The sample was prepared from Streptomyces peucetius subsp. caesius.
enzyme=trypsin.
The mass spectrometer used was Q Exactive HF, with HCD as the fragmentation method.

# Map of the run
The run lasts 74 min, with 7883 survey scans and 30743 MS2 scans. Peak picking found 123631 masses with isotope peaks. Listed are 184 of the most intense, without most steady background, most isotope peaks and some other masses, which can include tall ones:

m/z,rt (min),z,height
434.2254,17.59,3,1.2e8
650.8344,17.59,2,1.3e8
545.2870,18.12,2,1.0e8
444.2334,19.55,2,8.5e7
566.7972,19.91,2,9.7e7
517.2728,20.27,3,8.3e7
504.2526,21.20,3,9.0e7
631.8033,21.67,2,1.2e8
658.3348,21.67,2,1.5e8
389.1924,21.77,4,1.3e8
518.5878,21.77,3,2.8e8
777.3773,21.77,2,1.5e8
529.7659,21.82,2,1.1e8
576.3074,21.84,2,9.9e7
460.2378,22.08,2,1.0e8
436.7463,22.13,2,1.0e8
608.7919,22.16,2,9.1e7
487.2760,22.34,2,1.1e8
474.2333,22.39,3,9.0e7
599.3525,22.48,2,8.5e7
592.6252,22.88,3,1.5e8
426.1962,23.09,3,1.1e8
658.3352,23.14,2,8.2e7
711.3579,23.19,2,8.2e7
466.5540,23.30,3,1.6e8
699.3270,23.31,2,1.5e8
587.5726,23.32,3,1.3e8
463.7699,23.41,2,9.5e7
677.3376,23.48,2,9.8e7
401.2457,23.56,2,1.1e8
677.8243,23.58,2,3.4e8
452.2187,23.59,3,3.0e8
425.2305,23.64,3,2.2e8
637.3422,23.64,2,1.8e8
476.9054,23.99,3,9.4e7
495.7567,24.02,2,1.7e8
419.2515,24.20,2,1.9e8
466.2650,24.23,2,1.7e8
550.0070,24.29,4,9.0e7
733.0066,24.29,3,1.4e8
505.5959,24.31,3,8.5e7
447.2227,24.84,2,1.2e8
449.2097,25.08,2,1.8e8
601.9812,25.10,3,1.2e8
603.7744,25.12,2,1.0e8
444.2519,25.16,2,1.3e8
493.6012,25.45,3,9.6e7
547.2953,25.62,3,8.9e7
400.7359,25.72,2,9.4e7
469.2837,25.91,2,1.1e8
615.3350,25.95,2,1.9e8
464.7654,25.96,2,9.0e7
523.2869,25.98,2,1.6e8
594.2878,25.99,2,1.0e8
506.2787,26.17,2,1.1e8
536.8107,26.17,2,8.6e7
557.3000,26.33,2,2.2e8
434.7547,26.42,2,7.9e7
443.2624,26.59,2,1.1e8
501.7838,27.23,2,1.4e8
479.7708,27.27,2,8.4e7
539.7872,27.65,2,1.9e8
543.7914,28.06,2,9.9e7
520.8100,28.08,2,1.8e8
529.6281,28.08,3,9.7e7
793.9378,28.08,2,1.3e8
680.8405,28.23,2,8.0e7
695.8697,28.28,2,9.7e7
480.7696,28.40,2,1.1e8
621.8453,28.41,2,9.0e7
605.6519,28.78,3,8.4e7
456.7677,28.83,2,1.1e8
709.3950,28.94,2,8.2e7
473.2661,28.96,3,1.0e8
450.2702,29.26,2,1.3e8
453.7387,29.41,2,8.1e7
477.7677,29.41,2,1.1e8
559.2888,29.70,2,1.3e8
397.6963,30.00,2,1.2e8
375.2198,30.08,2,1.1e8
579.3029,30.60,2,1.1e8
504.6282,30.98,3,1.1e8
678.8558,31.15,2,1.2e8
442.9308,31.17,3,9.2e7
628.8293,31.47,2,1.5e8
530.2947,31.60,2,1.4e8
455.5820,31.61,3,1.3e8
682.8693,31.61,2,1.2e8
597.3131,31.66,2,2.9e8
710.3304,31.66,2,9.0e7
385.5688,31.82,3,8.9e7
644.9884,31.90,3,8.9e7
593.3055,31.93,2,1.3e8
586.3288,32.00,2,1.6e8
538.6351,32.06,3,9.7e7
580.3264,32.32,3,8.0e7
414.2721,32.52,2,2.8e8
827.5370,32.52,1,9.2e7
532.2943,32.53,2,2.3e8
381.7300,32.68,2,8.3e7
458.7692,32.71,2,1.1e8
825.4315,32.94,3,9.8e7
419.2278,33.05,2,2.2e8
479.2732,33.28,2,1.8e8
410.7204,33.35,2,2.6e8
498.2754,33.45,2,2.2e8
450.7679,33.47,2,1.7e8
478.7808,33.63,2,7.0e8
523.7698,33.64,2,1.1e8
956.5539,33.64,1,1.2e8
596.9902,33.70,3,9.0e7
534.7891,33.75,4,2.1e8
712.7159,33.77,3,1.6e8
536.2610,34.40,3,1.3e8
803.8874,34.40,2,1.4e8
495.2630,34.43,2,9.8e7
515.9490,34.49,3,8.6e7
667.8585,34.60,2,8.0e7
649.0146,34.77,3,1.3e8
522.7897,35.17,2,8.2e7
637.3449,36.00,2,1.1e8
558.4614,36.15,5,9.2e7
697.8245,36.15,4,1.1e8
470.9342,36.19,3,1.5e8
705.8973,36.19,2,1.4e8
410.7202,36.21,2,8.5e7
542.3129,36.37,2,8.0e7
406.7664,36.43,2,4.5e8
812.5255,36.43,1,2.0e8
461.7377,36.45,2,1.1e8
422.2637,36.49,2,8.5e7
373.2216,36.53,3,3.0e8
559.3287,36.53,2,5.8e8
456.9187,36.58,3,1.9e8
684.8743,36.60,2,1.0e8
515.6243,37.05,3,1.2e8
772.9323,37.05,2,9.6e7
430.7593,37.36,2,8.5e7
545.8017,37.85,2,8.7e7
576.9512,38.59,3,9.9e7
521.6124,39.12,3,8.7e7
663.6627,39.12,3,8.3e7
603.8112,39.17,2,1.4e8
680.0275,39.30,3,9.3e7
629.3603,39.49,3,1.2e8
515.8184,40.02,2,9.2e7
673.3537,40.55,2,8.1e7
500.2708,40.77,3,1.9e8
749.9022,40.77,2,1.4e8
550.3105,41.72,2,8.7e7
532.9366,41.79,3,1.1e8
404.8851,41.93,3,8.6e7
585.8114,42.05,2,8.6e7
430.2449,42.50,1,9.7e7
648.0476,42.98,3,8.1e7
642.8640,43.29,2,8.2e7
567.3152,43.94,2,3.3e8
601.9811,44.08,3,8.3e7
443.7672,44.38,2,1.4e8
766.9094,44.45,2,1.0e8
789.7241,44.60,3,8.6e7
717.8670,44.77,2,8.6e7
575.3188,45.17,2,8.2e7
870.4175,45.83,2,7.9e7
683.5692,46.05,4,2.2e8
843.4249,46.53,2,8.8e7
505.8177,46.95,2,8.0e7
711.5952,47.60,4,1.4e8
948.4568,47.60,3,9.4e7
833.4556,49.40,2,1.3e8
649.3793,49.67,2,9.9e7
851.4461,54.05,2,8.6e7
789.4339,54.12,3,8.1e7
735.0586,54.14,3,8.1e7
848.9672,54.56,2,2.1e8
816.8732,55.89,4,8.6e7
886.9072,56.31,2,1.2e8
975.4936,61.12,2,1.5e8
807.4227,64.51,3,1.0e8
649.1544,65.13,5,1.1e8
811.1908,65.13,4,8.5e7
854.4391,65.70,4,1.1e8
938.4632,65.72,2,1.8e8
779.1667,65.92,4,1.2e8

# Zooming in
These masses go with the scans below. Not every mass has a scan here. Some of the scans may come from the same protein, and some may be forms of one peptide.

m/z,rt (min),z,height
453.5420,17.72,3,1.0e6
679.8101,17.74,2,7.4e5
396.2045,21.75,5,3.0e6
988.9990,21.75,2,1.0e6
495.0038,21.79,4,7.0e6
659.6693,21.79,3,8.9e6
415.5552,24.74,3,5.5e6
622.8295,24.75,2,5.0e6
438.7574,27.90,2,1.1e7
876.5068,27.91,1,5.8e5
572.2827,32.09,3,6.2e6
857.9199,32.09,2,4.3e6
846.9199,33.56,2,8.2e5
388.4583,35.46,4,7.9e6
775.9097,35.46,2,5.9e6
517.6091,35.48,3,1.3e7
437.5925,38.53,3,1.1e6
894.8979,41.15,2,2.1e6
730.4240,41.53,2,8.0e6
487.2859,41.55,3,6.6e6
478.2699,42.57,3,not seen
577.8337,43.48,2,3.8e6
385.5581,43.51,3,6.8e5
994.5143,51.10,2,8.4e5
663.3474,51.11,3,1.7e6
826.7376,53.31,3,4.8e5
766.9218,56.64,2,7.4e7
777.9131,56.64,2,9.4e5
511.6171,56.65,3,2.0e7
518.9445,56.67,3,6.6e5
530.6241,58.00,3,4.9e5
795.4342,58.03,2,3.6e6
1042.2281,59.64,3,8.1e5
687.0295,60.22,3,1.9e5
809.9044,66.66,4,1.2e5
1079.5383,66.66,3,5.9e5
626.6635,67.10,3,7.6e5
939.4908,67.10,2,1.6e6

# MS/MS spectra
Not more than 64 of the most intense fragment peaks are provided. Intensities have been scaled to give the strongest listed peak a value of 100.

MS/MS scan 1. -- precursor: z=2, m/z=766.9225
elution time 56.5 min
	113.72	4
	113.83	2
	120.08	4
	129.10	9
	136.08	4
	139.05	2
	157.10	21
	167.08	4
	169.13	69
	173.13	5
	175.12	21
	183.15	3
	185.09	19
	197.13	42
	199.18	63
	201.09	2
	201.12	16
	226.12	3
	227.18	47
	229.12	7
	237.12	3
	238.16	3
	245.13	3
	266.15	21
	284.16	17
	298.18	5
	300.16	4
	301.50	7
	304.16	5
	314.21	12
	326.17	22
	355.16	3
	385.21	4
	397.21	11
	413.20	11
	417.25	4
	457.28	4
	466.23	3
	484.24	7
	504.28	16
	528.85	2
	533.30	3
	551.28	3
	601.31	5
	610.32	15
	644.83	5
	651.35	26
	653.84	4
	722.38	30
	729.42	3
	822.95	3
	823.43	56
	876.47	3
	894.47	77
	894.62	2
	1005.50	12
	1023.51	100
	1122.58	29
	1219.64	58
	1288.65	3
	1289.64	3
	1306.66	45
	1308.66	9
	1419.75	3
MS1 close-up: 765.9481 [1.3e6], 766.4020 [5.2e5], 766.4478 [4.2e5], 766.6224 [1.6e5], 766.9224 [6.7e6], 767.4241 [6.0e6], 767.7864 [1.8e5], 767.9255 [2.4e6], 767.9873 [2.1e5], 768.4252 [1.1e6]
Peptide candidates: {"ILSPVEATAFSLER": "very strong"}
Ions assigned: 120.08 = Imm-F | 157.10 = internal SP-CO | 167.08 = internal SP-H2O | 169.13 = internal PV-CO | 173.13 = internal LS-CO | 175.12 = y1 | 185.09 = internal SP | 197.13 = internal PV | 199.18 = a2 | 201.09 = internal EA | 201.12 = internal LS | 227.18 = b2 | 229.12 = internal VE | 266.15 = internal SPV-H2O | 284.16 = internal SPV | 298.18 = internal LSP | 300.16 = internal VEA | 304.16 = y2 | 314.21 = b3 | 326.17 = internal PVE | 397.21 = internal PVEA | 413.20 = internal SPVE | 417.25 = y3 | 504.28 = y4 | 601.31 = y11-H2O²⁺ | 610.32 = y11²⁺ | 644.83 = y12-H2O²⁺ | 651.35 = y5 | 653.84 = y12²⁺ | 722.38 = y6 | 823.43 = y7 | 876.47 = y8-H2O | 894.47 = y8 | 1005.50 = y9-H2O | 1023.51 = y9 | 1122.58 = y10 | 1219.64 = y11 | 1288.65 = y12-H2O | 1289.64 = y12-NH3 | 1306.66 = y12 | 1419.75 = y13

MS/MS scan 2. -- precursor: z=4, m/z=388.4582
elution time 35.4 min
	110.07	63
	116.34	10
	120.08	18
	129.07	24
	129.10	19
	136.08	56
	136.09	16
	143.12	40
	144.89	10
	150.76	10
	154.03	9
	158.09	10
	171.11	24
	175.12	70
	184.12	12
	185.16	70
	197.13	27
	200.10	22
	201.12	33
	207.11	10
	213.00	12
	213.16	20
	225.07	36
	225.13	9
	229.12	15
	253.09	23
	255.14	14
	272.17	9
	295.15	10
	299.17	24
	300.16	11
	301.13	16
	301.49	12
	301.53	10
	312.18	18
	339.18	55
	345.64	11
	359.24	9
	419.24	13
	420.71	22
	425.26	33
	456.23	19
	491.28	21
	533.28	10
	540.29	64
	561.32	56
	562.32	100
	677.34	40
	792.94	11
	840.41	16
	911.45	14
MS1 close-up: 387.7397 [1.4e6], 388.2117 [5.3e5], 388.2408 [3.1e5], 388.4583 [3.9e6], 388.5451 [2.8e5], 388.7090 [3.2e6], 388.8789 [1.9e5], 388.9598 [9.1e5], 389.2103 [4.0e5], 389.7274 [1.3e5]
Peptide candidates: {"VAQIDLAYHDIHR": "very strong"}
From: Pup--protein ligase (pafA, A0ABY6I4L8)
Ions assigned: 110.07 = Imm-H | 136.08 = Imm-Y | 143.12 = a2 | 158.09 = y1-NH3 | 171.11 = b2 | 175.12 = y1 | 200.10 = internal AQ | 201.12 = internal ID-CO | 229.12 = internal ID | 253.09 = internal HD | 295.15 = y2-NH3 | 299.17 = b3 | 300.16 = internal DLA | 301.13 = internal YH | 312.18 = y2 | 339.18 = y5²⁺ | 420.71 = y6²⁺ | 425.26 = y3 | 456.23 = y7²⁺ | 540.29 = y4 | 677.34 = y5 | 840.41 = y6 | 911.45 = y7

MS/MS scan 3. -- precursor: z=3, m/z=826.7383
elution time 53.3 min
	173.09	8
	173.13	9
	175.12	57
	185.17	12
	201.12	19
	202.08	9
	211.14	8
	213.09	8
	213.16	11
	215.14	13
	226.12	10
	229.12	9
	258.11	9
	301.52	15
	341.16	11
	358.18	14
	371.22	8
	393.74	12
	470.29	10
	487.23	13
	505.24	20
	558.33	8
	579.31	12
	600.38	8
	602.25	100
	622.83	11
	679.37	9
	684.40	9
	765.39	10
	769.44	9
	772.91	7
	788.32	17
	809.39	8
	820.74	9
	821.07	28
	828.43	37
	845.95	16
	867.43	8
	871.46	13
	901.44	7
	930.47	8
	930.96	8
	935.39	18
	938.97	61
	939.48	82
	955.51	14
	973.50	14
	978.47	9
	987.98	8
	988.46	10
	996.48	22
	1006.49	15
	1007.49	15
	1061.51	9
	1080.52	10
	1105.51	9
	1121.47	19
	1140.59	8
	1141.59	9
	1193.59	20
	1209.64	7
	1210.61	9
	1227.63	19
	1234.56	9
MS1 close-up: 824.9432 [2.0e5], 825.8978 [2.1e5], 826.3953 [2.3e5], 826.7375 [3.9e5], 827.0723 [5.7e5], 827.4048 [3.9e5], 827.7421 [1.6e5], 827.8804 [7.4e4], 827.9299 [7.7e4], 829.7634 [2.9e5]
Peptide candidates: {"SDRENGEFWLSGQGELWVGRR": "strong"}
Ions assigned: 173.13 = internal LS-CO | 175.12 = y1 | 201.12 = internal LS | 341.16 = b3-H2O | 371.22 = y3-NH3 | 393.74 = y6²⁺ | 470.29 = y4-NH3 | 579.31 = y10²⁺ | 602.25 = b5 | 622.83 = y11²⁺ | 679.37 = y12²⁺ | 769.44 = y6-NH3 | 788.32 = b7 | 820.74 = parent-H2O³⁺ | 821.07 = parent-NH3³⁺ | 845.95 = y14²⁺ | 930.47 = y16-NH3²⁺ | 935.39 = b8 | 938.97 = y16²⁺ | 939.48 = y16²⁺ M+1 | 955.51 = y8-NH3 | 1121.47 = b9 | 1140.59 = y10-NH3 | 1141.59 = y10-NH3 M+1 | 1227.63 = y11-NH3 | 1234.56 = b10

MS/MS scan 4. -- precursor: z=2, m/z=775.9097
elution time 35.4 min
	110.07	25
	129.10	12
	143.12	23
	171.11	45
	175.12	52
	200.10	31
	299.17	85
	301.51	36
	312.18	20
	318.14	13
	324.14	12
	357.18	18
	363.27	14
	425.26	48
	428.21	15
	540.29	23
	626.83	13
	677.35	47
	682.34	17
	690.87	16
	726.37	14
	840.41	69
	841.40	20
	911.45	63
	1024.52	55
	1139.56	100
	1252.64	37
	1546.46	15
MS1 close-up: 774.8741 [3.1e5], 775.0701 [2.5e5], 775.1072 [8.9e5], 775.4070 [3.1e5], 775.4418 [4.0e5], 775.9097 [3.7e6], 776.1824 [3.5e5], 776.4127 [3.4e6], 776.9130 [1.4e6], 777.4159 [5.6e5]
Same neutral mass as scan 2, at another charge and at about the same time. Shared peaks include scan 2's b3, y1, y2, y3, y4, y5, y6 and y7.
Peptide candidates: {"VAQIDLAYHDIHR": "very strong"}
From: Pup--protein ligase (pafA, A0ABY6I4L8)
Ions assigned: 110.07 = Imm-H | 143.12 = a2 | 171.11 = b2 | 175.12 = y1 | 200.10 = internal AQ | 299.17 = b3 | 312.18 = y2 | 425.26 = y3 | 540.29 = y4 | 626.83 = y10²⁺ | 677.35 = y5 | 682.34 = y11-NH3²⁺ | 726.37 = y12²⁺ | 840.41 = y6 | 911.45 = y7 | 1024.52 = y8 | 1139.56 = y9 | 1252.64 = y10

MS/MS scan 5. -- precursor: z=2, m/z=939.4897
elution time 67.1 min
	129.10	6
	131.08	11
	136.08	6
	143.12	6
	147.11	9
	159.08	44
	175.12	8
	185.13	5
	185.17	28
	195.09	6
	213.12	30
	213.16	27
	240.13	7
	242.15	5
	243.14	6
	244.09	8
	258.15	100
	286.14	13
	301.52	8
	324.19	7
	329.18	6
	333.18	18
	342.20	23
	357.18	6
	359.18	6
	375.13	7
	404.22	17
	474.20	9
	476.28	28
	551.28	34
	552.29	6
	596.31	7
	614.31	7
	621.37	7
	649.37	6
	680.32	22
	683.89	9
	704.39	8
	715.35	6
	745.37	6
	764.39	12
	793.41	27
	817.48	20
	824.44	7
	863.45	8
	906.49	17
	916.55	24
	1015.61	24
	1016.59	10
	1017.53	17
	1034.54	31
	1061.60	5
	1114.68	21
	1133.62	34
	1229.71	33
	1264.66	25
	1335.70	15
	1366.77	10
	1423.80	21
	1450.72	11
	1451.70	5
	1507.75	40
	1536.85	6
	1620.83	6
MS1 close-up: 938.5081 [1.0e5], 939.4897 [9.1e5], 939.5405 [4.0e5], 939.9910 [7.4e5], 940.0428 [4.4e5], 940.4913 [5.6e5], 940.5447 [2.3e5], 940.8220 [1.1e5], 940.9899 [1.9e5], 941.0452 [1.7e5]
Peptide candidates: {"SAVIGDAMVQILEFAGEK": "very strong"}
Ions assigned: 129.10 = y1-H2O | 131.08 = a2 | 147.11 = y1 | 159.08 = b2 | 185.17 = internal VI-CO | 213.16 = internal VI | 240.13 = b3-H2O | 242.15 = internal QI | 243.14 = internal LE | 244.09 = internal GDA | 258.15 = b3 | 286.14 = internal IGD | 333.18 = y3 | 357.18 = internal IGDA | 359.18 = internal MVQ | 375.13 = internal GDAM | 404.22 = y4 | 551.28 = y5 | 596.31 = b7-H2O | 614.31 = b7 | 680.32 = y6 | 793.41 = y7 | 906.49 = y8 | 1017.53 = y9-NH3 | 1034.54 = y9 | 1133.62 = y10 | 1264.66 = y11 | 1335.70 = y12 | 1450.72 = y13 | 1507.75 = y14 | 1620.83 = y15

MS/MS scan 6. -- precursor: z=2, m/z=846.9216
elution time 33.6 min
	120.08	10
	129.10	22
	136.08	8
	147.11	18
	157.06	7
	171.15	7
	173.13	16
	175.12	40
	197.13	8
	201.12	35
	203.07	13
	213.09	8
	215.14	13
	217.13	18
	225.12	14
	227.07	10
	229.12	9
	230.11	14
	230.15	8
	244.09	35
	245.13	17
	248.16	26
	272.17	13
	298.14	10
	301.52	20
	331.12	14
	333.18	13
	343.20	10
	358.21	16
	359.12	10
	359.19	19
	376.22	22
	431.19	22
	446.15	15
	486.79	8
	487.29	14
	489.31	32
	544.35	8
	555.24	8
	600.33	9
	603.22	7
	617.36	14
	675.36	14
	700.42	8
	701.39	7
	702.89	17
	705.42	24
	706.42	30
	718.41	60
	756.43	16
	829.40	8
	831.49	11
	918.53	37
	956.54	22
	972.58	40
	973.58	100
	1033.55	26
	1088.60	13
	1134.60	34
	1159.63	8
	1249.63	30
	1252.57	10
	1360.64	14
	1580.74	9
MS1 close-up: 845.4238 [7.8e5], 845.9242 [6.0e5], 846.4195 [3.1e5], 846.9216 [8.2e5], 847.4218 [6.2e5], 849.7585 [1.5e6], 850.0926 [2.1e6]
Peptide candidates: {"ISDQDTDSITQLQTK": "very strong"}
Ions assigned: 129.10 = y1-H2O | 147.11 = y1 | 173.13 = a2 | 201.12 = b2 | 230.15 = y2-H2O | 248.16 = y2 | 298.14 = b3-H2O | 331.12 = internal SDQ | 343.20 = internal ITQ | 358.21 = y3-H2O | 359.12 = internal DQD | 359.19 = y3-NH3 | 376.22 = y3 | 446.15 = internal SDQD | 489.31 = y4 | 600.33 = y5-NH3 | 617.36 = y5 | 701.39 = y6-NH3 | 718.41 = y6 | 831.49 = y7 | 918.53 = y8 | 1033.55 = y9 | 1134.60 = y10 | 1249.63 = y11

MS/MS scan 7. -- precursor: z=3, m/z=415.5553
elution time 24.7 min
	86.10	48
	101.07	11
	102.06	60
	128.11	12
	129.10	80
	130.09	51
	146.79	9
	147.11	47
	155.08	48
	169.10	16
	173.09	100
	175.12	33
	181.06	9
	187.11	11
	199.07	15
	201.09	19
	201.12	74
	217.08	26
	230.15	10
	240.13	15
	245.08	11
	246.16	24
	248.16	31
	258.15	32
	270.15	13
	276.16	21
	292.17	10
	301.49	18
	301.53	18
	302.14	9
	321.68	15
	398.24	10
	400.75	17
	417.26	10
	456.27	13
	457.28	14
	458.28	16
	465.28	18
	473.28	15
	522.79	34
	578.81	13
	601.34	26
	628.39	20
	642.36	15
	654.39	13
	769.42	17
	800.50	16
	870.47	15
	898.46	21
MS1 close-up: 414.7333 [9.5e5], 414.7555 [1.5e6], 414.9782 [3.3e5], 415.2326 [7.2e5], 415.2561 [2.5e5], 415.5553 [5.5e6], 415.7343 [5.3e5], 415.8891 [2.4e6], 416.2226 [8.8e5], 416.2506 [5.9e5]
Peptide candidates: {"AEDEGVRIVEK": "very strong"}
Ions assigned: 86.10 = Imm-L/I | 102.06 = Imm-E | 129.10 = y1-H2O | 130.09 = y1-NH3 | 147.11 = y1 | 173.09 = a2 | 201.09 = b2 | 258.15 = y2-H2O | 276.16 = y2 | 400.75 = y7²⁺ | 456.27 = y8-H2O²⁺ | 465.28 = y8²⁺ | 522.79 = y9²⁺ | 800.50 = y7

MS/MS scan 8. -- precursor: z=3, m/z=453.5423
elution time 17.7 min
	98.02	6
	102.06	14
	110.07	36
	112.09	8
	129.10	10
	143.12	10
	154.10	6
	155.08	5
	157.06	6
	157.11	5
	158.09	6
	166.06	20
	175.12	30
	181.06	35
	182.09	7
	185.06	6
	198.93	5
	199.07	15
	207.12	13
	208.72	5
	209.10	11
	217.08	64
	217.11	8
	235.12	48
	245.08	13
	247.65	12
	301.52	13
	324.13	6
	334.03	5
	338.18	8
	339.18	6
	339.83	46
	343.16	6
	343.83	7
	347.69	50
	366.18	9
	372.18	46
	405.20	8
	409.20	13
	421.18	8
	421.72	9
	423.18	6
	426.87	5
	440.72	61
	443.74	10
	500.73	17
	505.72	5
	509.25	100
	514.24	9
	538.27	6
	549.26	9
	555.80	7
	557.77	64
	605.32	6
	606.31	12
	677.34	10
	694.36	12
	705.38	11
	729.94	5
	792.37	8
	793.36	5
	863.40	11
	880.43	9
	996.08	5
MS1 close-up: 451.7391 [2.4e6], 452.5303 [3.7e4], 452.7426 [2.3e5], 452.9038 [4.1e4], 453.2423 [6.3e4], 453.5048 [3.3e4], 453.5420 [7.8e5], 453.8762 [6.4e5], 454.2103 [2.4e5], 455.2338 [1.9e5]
Peptide candidates: {"DEPHADAERYR": "very strong"}
From: Pup--protein ligase (pafA, A0ABY6I4L8)
Ions assigned: 102.06 = Imm-E | 110.07 = Imm-H | 112.09 = Imm-R-NH3 | 157.11 = y1-H2O | 158.09 = y1-NH3 | 175.12 = y1 | 207.12 = internal PH-CO | 209.10 = internal HA | 217.08 = a2 | 235.12 = internal PH | 245.08 = b2 | 247.65 = y3²⁺ | 324.13 = internal HAD | 338.18 = y2 | 339.83 = y8³⁺ | 347.69 = y5²⁺ | 372.18 = y9³⁺ | 405.20 = y6²⁺ | 421.18 = internal PHAD | 440.72 = y7²⁺ | 500.73 = y8-NH3²⁺ | 509.25 = y8²⁺ | 549.26 = y9-NH3²⁺ | 557.77 = y9²⁺ | 605.32 = y4-H2O | 677.34 = y5-NH3 | 694.36 = y5 | 863.40 = y7-NH3 | 880.43 = y7

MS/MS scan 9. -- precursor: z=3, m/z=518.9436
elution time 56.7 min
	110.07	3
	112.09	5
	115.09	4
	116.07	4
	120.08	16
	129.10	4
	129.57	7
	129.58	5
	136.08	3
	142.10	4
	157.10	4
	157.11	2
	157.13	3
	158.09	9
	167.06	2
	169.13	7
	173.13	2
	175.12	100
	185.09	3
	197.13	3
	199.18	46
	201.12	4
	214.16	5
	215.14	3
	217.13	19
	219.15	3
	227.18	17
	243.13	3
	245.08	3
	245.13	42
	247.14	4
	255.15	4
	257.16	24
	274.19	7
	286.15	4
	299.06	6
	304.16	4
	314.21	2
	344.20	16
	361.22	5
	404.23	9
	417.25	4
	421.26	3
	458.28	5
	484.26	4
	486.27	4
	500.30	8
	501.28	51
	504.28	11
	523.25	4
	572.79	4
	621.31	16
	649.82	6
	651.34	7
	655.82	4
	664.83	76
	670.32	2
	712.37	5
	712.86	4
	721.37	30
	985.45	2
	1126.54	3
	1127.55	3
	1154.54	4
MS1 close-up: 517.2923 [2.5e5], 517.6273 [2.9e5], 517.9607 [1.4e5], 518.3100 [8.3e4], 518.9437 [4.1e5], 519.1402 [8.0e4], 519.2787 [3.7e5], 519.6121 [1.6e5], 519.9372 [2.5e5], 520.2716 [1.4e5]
Relative to scan 1, the neutral mass is about 21.98 Da heavier. Recurring here: that scan's b2, b3, y1, y2, y3, y4 and y5. Moved by the same mass, divided by the ion's charge: scan 1's y11²⁺ to 621.31, y12²⁺ to 664.83.
Peptide candidates: {"ILSPVEATAFSLER + a sodium ion in place of a proton (+21.982 Da) (site open)": "strong"}
Ions assigned: 112.09 = Imm-R-NH3 | 120.08 = Imm-F | 157.10 = internal SP-CO | 157.11 = y1-H2O | 158.09 = y1-NH3 | 169.13 = internal PV-CO | 173.13 = internal LS-CO | 175.12 = y1 | 185.09 = internal SP | 197.13 = internal PV | 199.18 = a2 | 201.12 = internal LS | 215.14 = internal LE-CO | 227.18 = b2 | 243.13 = internal LE | 286.15 = y2-H2O | 304.16 = y2 | 314.21 = b3 | 417.25 = y3 | 486.27 = y4-H2O | 504.28 = y4 | 523.25 = y9²⁺ | 572.79 = y10²⁺ | 621.31 = y11²⁺ | 651.34 = y5 | 655.82 = y12-H2O²⁺ | 664.83 = y12²⁺ | 712.37 = y13-H2O²⁺ | 712.86 = y13-NH3²⁺ | 721.37 = y13²⁺

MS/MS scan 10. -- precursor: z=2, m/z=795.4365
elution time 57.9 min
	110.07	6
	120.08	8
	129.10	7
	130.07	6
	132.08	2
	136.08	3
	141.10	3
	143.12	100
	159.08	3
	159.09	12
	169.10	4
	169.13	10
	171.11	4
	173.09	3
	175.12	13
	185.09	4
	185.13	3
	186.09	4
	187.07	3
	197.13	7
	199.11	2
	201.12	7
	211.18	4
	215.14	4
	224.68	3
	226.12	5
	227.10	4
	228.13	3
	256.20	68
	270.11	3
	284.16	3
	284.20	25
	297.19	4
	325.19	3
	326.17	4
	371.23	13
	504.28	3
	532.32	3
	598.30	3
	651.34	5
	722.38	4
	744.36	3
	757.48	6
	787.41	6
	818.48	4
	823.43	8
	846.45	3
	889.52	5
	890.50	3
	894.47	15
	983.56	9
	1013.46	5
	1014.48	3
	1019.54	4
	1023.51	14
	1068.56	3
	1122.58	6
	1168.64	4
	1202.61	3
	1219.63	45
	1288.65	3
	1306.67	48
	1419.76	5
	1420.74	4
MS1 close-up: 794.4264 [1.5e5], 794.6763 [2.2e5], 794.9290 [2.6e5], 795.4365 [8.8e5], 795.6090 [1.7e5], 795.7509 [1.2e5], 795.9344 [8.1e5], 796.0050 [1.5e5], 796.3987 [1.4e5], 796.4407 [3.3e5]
Compared with scan 1, this peptide measures about 57.03 Da heavier. Shared peaks include that scan's y6, y7, y8, y9, y10, y11, y12 and y13. Moved by the same mass: that scan's b2 to 284.20, b3 to 371.23.
Peptide candidates: {"[Carbamidomethyl]-ILSPVEATAFSLER": "strong"}
Ions assigned: 120.08 = Imm-F | 143.12 = a1 | 169.13 = internal PV-CO | 171.11 = b1 | 173.09 = internal AT | 175.12 = y1 | 185.09 = internal SP | 197.13 = internal PV | 201.12 = internal LS | 256.20 = a2 | 284.16 = internal SPV | 284.20 = b2 | 326.17 = internal PVE | 371.23 = b3 | 504.28 = y4 | 651.34 = y5 | 722.38 = y6 | 823.43 = y7 | 894.47 = y8 | 1023.51 = y9 | 1122.58 = y10 | 1202.61 = y11-NH3 | 1219.63 = y11 | 1288.65 = y12-H2O | 1306.67 = y12 | 1419.76 = y13

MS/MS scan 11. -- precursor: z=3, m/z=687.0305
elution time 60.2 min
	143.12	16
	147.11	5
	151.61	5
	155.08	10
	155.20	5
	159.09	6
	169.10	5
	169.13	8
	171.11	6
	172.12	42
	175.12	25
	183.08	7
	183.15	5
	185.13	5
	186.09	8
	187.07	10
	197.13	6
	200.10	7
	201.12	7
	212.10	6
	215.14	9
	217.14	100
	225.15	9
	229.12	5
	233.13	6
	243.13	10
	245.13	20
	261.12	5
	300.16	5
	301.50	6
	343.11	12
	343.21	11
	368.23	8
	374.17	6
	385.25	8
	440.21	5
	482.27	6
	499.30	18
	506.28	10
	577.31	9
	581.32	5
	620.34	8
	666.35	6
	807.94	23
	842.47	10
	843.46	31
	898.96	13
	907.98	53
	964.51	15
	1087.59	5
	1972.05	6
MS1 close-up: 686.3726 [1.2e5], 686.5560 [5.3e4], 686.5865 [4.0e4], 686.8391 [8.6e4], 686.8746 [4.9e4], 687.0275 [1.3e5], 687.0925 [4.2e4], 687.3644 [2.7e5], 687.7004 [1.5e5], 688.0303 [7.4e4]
Peptide candidates: {"MIEAGTVMRDLTLENPIR": "strong"}
From: Pup--protein ligase (pafA, A0ABY6I4L8)
Ions assigned: 175.12 = y1 | 197.13 = internal LT-H2O | 201.12 = internal TV | 212.10 = internal NP | 215.14 = internal LT | 217.14 = a2 | 229.12 = internal DL | 243.13 = internal IE | 245.13 = b2 | 368.23 = y3-NH3 | 374.17 = b3 | 385.25 = y3 | 482.27 = y4-NH3 | 499.30 = y4 | 807.94 = y14²⁺ | 842.47 = y7 | 843.46 = y15²⁺ | 898.96 = y16-H2O²⁺ | 907.98 = y16²⁺ | 964.51 = y17²⁺

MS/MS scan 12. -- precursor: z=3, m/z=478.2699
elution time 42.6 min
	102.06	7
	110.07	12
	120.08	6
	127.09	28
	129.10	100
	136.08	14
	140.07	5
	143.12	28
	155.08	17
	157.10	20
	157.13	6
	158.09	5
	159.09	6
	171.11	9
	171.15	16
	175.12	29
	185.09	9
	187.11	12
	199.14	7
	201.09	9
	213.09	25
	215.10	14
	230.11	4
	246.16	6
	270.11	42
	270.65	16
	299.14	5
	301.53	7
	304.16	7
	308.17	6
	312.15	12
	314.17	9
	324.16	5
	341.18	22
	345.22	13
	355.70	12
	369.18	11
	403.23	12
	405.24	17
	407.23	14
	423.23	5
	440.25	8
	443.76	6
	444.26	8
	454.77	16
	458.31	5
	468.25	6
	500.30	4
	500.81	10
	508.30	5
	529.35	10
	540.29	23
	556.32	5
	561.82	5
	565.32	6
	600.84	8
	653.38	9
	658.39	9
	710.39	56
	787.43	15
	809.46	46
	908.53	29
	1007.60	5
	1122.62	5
Peptide candidates: {"GVGPDVVVGLHVER": "very strong"}
Ions assigned: 102.06 = Imm-E | 110.07 = Imm-H | 127.09 = internal GP-CO | 129.10 = a2 | 143.12 = internal GL-CO | 155.08 = internal GP | 157.10 = b2 | 158.09 = y1-NH3 | 171.11 = internal GL | 171.15 = internal VV-CO | 175.12 = y1 | 185.09 = internal PD-CO | 187.11 = internal DV-CO | 199.14 = internal VV | 213.09 = internal PD | 215.10 = internal DV | 270.11 = internal GPD | 270.65 = y4²⁺ | 304.16 = y2 | 308.17 = internal GLH | 312.15 = internal PDV | 314.17 = internal DVV | 355.70 = y6²⁺ | 369.18 = internal VGPD | 403.23 = y3 | 405.24 = y7²⁺ | 407.23 = y11³⁺ | 454.77 = y8²⁺ | 540.29 = y4 | 556.32 = b12-H2O²⁺ | 561.82 = y10²⁺ | 565.32 = b12²⁺ | 653.38 = y5 | 710.39 = y6 | 809.46 = y7 | 908.53 = y8 | 1007.60 = y9

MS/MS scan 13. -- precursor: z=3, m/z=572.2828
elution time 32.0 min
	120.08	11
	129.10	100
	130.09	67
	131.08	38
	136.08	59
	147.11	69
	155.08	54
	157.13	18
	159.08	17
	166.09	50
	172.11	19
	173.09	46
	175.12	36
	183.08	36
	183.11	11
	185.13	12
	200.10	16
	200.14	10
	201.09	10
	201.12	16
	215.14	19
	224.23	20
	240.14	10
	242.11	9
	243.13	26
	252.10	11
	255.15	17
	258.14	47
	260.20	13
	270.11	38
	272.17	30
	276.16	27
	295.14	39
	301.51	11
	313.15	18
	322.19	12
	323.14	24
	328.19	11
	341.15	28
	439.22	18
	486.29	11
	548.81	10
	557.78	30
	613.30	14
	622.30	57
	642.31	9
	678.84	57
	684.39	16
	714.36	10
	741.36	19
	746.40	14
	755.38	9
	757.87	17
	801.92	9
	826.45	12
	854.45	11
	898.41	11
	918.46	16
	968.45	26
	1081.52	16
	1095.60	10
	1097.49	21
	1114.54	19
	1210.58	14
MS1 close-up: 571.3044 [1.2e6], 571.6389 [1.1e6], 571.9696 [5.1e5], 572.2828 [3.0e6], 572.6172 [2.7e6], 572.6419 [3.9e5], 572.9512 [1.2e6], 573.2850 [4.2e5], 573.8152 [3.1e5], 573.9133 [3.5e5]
Peptide candidates: {"EASALEVQREYYEK": "very strong"}
From: Pup--protein ligase (pafA, A0ABY6I4L8)
Ions assigned: 129.10 = y1-H2O | 130.09 = y1-NH3 | 131.08 = internal AS-CO | 136.08 = Imm-Y | 147.11 = y1 | 157.13 = internal AL-CO | 159.08 = internal AS | 173.09 = a2 | 183.08 = b2-H2O | 185.13 = internal AL | 201.09 = b2 | 215.14 = internal LE-CO | 243.13 = internal LE | 258.14 = y2-H2O | 270.11 = b3-H2O | 276.16 = y2 | 341.15 = b4-H2O | 439.22 = y3 | 557.78 = y8²⁺ | 613.30 = y9-H2O²⁺ | 622.30 = y9²⁺ | 678.84 = y10²⁺ | 714.36 = y11²⁺ | 757.87 = y12²⁺ | 1114.54 = y8

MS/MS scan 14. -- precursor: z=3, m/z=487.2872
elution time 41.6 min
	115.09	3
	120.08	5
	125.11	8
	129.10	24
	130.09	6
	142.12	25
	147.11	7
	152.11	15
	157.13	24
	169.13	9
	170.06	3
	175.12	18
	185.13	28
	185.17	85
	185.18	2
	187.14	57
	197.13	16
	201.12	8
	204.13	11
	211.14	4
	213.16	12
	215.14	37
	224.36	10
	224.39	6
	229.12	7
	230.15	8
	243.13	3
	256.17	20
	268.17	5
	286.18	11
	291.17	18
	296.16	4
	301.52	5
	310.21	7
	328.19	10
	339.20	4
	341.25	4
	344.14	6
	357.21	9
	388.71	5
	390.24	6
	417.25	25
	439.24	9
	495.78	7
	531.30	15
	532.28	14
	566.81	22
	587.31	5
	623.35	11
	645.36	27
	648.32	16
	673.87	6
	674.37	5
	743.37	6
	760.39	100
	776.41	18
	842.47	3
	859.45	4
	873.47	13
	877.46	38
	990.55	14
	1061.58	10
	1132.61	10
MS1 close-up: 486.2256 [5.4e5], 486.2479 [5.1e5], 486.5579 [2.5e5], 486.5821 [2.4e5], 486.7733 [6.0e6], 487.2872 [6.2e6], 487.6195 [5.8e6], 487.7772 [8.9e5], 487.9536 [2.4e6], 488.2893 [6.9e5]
Peptide candidates: {"LTLAAITKEEVSGK": "very strong"}
Ions assigned: 129.10 = y1-H2O | 130.09 = y1-NH3 | 147.11 = y1 | 187.14 = a2 | 197.13 = b2-H2O | 204.13 = y2 | 215.14 = b2 | 256.17 = internal LAA | 268.17 = internal TLA-H2O | 286.18 = internal TLA | 291.17 = y3 | 310.21 = b3-H2O | 357.21 = internal TLAA | 388.71 = y7²⁺ | 390.24 = y4 | 439.24 = y8²⁺ | 495.78 = y9²⁺ | 531.30 = y10²⁺ | 566.81 = y11²⁺ | 623.35 = y12²⁺ | 648.32 = y6 | 673.87 = y13²⁺ | 776.41 = y7 | 859.45 = y8-H2O | 877.46 = y8 | 990.55 = y9 | 1061.58 = y10 | 1132.61 = y11
Probably mixed in: VIDIDLER (2+, m/z 486.77): 175.12 = y1 | 213.16 = b2 | 328.19 = b3 | 417.25 = y3 | 532.28 = y4 | 645.36 = y5 | 760.39 = y6 | 873.47 = y7

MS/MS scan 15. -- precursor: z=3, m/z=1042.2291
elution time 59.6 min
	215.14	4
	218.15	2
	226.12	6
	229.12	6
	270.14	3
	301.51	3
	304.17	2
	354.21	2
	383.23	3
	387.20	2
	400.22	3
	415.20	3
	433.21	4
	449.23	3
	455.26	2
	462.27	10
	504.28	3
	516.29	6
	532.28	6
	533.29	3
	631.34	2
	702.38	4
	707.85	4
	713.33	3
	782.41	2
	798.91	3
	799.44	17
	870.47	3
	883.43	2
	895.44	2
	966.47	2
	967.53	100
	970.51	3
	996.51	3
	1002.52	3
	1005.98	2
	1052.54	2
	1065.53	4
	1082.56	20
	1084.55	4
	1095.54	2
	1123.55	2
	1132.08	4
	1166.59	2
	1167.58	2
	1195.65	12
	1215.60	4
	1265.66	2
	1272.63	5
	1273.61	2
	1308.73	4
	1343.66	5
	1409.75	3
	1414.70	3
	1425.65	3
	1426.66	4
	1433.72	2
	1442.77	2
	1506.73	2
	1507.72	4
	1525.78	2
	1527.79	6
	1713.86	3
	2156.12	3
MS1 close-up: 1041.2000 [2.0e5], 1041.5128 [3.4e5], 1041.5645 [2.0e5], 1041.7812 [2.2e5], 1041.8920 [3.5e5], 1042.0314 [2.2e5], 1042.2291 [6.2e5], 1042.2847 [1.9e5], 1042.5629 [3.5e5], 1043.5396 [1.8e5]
Peptide candidates: unidentified

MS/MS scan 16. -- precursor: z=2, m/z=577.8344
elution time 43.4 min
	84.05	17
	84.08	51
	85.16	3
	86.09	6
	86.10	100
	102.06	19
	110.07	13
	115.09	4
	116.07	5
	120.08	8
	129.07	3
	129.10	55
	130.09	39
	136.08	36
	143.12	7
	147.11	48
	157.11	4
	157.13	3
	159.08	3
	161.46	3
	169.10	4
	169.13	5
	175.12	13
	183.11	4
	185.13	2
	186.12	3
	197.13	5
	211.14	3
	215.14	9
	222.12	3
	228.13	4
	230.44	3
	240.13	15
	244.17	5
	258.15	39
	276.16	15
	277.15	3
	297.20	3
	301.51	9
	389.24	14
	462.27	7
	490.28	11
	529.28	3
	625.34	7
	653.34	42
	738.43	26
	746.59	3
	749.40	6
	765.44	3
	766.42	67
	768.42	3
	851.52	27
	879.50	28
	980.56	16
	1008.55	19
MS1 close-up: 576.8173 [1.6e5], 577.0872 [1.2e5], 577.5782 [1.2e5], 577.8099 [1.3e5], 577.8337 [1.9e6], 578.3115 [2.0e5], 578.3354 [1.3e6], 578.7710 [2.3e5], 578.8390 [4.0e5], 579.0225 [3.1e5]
Peptide candidates: {"RGLYYLLEK": "very strong"}
From: Pup--protein ligase (pafA, A0ABY6I4L8)
Ions assigned: 84.05 = Imm-E-H2O | 84.08 = Imm-K-NH3 | 86.10 = Imm-L/I | 102.06 = Imm-E | 129.10 = y1-H2O | 130.09 = y1-NH3 | 136.08 = Imm-Y | 147.11 = y1 | 258.15 = y2-H2O | 276.16 = y2 | 277.15 = internal LY | 389.24 = y3 | 462.27 = y7-H2O²⁺ | 490.28 = b4 | 625.34 = a5 | 653.34 = b5 | 738.43 = a6 | 749.40 = b6-NH3 | 766.42 = b6 | 851.52 = a7 | 879.50 = b7 | 980.56 = a8 | 1008.55 = b8

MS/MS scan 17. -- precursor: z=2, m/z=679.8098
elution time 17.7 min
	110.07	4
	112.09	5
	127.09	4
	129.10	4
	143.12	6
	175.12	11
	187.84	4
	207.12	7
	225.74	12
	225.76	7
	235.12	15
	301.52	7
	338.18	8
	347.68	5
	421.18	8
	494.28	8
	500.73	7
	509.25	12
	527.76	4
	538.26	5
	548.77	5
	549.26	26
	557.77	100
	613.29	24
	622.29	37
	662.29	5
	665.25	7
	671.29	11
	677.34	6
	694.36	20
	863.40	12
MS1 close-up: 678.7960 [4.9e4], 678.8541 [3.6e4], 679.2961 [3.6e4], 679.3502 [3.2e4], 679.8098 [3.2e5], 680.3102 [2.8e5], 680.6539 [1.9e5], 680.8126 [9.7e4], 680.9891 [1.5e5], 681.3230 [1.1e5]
Same neutral mass as scan 8, in a different charge state and at about the same time. Recurring here: scan 8's y1, y2, y5, y5²⁺, y8²⁺ and y9²⁺.
Peptide candidates: {"DEPHADAERYR": "very strong"}
From: Pup--protein ligase (pafA, A0ABY6I4L8)
Ions assigned: 110.07 = Imm-H | 112.09 = Imm-R-NH3 | 175.12 = y1 | 207.12 = internal PH-CO | 235.12 = internal PH | 338.18 = y2 | 347.68 = y5²⁺ | 421.18 = internal PHAD | 494.28 = y3 | 500.73 = y8-NH3²⁺ | 509.25 = y8²⁺ | 548.77 = y9-H2O²⁺ | 549.26 = y9-NH3²⁺ | 557.77 = y9²⁺ | 613.29 = y10-H2O²⁺ | 622.29 = y10²⁺ | 665.25 = b6 | 671.29 = parent-NH3²⁺ | 677.34 = y5-NH3 | 694.36 = y5 | 863.40 = y7-NH3

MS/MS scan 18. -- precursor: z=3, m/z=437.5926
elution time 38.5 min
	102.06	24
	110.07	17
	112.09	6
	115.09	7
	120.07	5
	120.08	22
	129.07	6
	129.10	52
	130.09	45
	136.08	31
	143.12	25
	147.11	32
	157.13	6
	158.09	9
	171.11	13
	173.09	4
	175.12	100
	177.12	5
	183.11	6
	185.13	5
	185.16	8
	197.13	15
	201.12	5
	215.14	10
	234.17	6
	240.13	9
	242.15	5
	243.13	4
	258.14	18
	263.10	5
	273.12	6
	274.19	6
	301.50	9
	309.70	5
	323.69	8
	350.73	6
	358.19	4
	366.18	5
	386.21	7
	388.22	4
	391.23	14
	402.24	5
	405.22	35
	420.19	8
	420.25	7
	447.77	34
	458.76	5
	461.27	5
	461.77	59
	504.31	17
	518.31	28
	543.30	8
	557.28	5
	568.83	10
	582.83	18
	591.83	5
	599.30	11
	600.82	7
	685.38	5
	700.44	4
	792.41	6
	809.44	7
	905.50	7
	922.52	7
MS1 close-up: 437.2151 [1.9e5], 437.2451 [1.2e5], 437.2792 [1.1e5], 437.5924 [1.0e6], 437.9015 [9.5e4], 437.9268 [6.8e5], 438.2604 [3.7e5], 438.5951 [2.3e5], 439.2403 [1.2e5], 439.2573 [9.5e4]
Relative to scan 16, the neutral mass is about 156.10 Da heavier. The peaks in common include that scan's y1. Shifted by that mass: scan 16's b5 to 809.44 (b6 here), b6 to 922.52 (b7 here).
Peptide candidates: {"RRGLYYLLEK": "moderate"}
From: Pup--protein ligase (pafA, A0ABY6I4L8), if the peptide is right
Ions assigned: 102.06 = Imm-E | 112.09 = Imm-R-NH3 | 129.10 = y1-H2O | 130.09 = y1-NH3 | 136.08 = Imm-Y | 147.11 = y1 | 258.14 = y2-H2O | 323.69 = b5²⁺ | 405.22 = b6²⁺ | 461.77 = b7²⁺ | 518.31 = b8²⁺ | 568.83 = y9-H2O²⁺ | 582.83 = b9²⁺ | 792.41 = b6-NH3 | 809.44 = b6 | 905.50 = b7-NH3 | 922.52 = b7

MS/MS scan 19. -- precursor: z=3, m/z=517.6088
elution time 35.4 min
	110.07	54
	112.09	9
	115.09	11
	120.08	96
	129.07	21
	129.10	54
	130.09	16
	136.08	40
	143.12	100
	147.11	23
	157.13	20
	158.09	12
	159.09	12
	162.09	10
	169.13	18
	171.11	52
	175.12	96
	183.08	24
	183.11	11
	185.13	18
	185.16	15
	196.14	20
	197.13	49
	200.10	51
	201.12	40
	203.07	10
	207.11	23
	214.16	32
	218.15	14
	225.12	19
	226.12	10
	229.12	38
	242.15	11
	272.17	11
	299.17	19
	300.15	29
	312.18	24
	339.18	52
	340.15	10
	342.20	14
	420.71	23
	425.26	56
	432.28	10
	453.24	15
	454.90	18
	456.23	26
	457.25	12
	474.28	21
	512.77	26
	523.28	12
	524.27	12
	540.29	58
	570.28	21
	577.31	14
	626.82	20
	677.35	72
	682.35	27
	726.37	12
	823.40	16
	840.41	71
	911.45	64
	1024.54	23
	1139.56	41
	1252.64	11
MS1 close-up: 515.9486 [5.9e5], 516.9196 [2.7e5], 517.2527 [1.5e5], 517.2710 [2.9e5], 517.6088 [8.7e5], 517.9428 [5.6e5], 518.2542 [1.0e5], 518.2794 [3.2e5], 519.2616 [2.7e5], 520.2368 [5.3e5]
The same neutral mass as scan 4, in a different charge state and at about the same time. The peaks in common include that scan's y5, y6, y7, y8, y9, y10, y10²⁺ and y12²⁺.
Peptide candidates: {"VAQIDLAYHDIHR": "very strong"}
From: Pup--protein ligase (pafA, A0ABY6I4L8)
Ions assigned: 110.07 = Imm-H | 112.09 = Imm-R-NH3 | 136.08 = Imm-Y | 143.12 = a2 | 157.13 = internal LA-CO | 158.09 = y1-NH3 | 171.11 = b2 | 175.12 = y1 | 185.13 = internal LA | 200.10 = internal AQ | 201.12 = internal ID-CO | 214.16 = internal QI-CO | 229.12 = internal ID | 242.15 = internal QI | 299.17 = b3 | 300.15 = internal DLA | 312.18 = y2 | 339.18 = y5²⁺ | 342.20 = internal IDL | 420.71 = y6²⁺ | 425.26 = y3 | 456.23 = y7²⁺ | 512.77 = y8²⁺ | 540.29 = y4 | 570.28 = y9²⁺ | 626.82 = y10²⁺ | 677.35 = y5 | 682.35 = y11-NH3²⁺ | 726.37 = y12²⁺ | 840.41 = y6 | 911.45 = y7 | 1024.54 = y8 | 1139.56 = y9 | 1252.64 = y10

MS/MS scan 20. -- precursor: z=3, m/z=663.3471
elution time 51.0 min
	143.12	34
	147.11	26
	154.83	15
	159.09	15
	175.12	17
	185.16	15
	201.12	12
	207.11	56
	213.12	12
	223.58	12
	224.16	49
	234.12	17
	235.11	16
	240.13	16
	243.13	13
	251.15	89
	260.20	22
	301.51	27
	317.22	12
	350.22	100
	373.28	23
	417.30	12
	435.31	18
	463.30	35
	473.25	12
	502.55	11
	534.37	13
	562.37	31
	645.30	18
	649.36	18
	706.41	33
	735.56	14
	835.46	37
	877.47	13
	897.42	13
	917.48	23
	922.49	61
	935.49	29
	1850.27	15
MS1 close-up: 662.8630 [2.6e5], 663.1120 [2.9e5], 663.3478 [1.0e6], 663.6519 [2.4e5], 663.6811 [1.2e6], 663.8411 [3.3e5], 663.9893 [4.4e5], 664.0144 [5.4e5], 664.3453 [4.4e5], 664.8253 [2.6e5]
Peptide candidates: {"LHVIVGDSNMSETTMLLK": "very strong"}
From: Pup--protein ligase (pafA, A0ABY6I4L8)
Ions assigned: 147.11 = y1 | 251.15 = b2 | 260.20 = y2 | 350.22 = b3 | 373.28 = y3 | 435.31 = a4 | 463.30 = b4 | 562.37 = b5 | 706.41 = y6 | 835.46 = y7 | 917.48 = b9-H2O | 922.49 = y8 | 935.49 = b9

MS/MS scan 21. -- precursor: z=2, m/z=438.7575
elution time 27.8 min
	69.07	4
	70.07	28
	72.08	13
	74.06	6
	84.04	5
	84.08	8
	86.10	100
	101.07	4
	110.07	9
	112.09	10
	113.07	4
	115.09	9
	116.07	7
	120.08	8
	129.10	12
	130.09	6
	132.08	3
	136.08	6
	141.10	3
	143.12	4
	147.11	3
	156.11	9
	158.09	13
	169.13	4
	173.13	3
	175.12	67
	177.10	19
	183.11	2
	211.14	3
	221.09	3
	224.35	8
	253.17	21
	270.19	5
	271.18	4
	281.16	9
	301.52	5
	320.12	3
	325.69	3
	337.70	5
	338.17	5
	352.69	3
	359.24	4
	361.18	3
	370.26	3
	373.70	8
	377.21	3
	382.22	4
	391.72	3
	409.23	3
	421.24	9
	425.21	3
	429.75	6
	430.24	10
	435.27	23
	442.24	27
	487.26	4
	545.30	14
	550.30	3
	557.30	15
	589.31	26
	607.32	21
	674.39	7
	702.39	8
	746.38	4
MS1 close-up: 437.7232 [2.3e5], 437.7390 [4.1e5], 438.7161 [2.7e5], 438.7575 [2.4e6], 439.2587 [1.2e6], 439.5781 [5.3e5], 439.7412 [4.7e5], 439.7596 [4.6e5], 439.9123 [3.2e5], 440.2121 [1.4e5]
Peptide candidates: {"LRGDFIR": "very strong"}
From: Pup--protein ligase (pafA, A0ABY6I4L8)
Ions assigned: 86.10 = Imm-L/I | 112.09 = Imm-R-NH3 | 120.08 = Imm-F | 158.09 = y1-NH3 | 175.12 = y1 | 253.17 = b2-NH3 | 270.19 = b2 | 271.18 = y2-NH3 | 320.12 = internal GDF | 373.70 = y6-NH3²⁺ | 382.22 = y6²⁺ | 425.21 = b4-NH3 | 429.75 = parent-H2O²⁺ | 430.24 = parent-NH3²⁺ | 435.27 = y3 | 442.24 = b4 | 550.30 = y4 | 589.31 = b5 | 607.32 = y5 | 702.39 = b6

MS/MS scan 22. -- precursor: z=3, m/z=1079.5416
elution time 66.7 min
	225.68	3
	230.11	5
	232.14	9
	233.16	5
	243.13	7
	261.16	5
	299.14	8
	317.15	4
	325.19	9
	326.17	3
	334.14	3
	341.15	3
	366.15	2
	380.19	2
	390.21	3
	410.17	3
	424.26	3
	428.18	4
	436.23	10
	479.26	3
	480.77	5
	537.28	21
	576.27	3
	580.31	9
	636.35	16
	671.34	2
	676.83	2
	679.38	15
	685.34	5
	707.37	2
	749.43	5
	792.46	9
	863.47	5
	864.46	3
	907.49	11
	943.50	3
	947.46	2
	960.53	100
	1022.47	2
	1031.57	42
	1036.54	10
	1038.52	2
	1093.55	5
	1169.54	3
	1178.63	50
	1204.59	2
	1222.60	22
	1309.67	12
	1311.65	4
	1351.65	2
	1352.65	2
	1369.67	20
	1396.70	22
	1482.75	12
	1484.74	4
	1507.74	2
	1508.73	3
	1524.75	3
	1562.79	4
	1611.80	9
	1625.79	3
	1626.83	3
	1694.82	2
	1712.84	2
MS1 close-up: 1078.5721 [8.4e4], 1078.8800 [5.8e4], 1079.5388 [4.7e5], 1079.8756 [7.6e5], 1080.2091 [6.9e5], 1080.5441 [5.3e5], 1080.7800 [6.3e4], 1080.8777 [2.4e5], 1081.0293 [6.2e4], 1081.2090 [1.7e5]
Peptide candidates: {"TVLEHVLDEGEFLETQSMFAPNIVTGFGR": "very strong"}
Ions assigned: 230.11 = internal TQ | 232.14 = y2 | 233.16 = internal FL-CO | 243.13 = internal LE | 261.16 = internal FL | 299.14 = internal TQS-H2O | 317.15 = internal TQS | 325.19 = internal PNI | 334.14 = internal GEF | 366.15 = internal SMF | 380.19 = internal LEH | 390.21 = internal EFL | 424.26 = internal PNIV | 436.23 = y4 | 479.26 = internal VLEH | 480.77 = y9²⁺ | 537.28 = y5 | 580.31 = b5 | 636.35 = y6 | 679.38 = b6 | 685.34 = b12²⁺ | 749.43 = y7 | 792.46 = b7 | 863.47 = y8 | 907.49 = b8 | 943.50 = y9-NH3 | 960.53 = y9 | 1031.57 = y10 | 1036.54 = b9 | 1093.55 = b10 | 1178.63 = y11 | 1204.59 = b11-H2O | 1222.60 = b11 | 1309.67 = y12 | 1351.65 = b12-H2O | 1352.65 = b12-H2O M+1 | 1369.67 = b12 | 1396.70 = y13 | 1482.75 = b13 | 1507.74 = y14-NH3 | 1524.75 = y14 | 1611.80 = b14 | 1694.82 = b15-H2O | 1712.84 = b15

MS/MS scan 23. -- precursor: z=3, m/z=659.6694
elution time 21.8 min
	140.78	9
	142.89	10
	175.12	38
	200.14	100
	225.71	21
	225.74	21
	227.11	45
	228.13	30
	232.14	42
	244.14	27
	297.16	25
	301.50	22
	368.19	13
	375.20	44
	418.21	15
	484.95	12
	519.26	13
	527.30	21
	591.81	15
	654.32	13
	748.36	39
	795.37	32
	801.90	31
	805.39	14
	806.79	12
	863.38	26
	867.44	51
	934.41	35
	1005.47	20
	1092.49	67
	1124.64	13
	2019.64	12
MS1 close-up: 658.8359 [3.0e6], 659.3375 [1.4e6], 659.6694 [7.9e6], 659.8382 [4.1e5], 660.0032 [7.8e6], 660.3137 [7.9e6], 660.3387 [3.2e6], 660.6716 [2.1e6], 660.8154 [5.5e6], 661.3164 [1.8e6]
Peptide candidates: {"SRPIINTRDEPHADAER": "strong"}
From: Pup--protein ligase (pafA, A0ABY6I4L8)
Ions assigned: 175.12 = y1 | 227.11 = b2-NH3 | 244.14 = b2 | 375.20 = y3 | 527.30 = b9²⁺ | 591.81 = b10²⁺ | 795.37 = y7 | 801.90 = b14²⁺ | 867.44 = y15²⁺

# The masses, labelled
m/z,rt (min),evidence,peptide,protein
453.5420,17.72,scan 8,DEPHADAERYR,pafA
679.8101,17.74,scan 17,DEPHADAERYR,pafA
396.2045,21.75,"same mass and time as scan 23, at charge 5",SRPIINTRDEPHADAER,pafA
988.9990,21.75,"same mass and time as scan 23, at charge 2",SRPIINTRDEPHADAER,pafA
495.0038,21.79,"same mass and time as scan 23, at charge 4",SRPIINTRDEPHADAER,pafA
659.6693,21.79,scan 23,SRPIINTRDEPHADAER,pafA
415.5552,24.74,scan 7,AEDEGVRIVEK,-
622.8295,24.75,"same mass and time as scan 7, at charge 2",AEDEGVRIVEK,-
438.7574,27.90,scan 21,LRGDFIR,pafA
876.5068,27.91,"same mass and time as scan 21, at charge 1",LRGDFIR,pafA
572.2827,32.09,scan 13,EASALEVQREYYEK,pafA
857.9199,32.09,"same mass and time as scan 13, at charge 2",EASALEVQREYYEK,pafA
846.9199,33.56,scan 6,ISDQDTDSITQLQTK,-
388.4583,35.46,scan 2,VAQIDLAYHDIHR,pafA
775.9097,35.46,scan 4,VAQIDLAYHDIHR,pafA
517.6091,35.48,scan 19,VAQIDLAYHDIHR,pafA
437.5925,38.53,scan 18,RRGLYYLLEK (uncertain),"pafA, if the peptide is right"
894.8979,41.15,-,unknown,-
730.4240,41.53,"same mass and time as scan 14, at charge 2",LTLAAITKEEVSGK,-
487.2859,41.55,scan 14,LTLAAITKEEVSGK,-
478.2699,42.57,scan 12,GVGPDVVVGLHVER,-
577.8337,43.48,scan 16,RGLYYLLEK,pafA
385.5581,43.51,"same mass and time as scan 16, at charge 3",RGLYYLLEK,pafA
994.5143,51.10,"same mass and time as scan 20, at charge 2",LHVIVGDSNMSETTMLLK,pafA
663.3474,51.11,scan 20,LHVIVGDSNMSETTMLLK,pafA
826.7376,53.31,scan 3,SDRENGEFWLSGQGELWVGRR,-
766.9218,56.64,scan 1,ILSPVEATAFSLER,-
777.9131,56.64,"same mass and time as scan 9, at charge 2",ILSPVEATAFSLER with a sodium ion in place of a proton (+21.982 Da); the site is not settled,-
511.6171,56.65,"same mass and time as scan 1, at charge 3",ILSPVEATAFSLER,-
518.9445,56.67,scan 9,ILSPVEATAFSLER with a sodium ion in place of a proton (+21.982 Da) (unlocalised),-
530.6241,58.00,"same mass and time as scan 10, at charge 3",[Carbamidomethyl]-ILSPVEATAFSLER,-
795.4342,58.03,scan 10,[Carbamidomethyl]-ILSPVEATAFSLER,-
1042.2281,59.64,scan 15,unknown,-
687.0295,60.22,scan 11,MIEAGTVMRDLTLENPIR,pafA
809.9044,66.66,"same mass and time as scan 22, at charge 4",TVLEHVLDEGEFLETQSMFAPNIVTGFGR,-
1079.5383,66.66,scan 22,TVLEHVLDEGEFLETQSMFAPNIVTGFGR,-
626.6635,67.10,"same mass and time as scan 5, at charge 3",SAVIGDAMVQILEFAGEK,-
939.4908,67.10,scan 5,SAVIGDAMVQILEFAGEK,-

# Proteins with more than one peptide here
- Scans 2, 4, 8, 11, 13, 16, 17, 19, 20, 21 and 23: 8 peptides of Pup--protein ligase (pafA, A0ABY6I4L8). These scans cover residues 186-204, 206-223, 233-250, 272-285, 351-363, 365-373 and 401-407 of its 453 residues. Scan 18 may belong here too.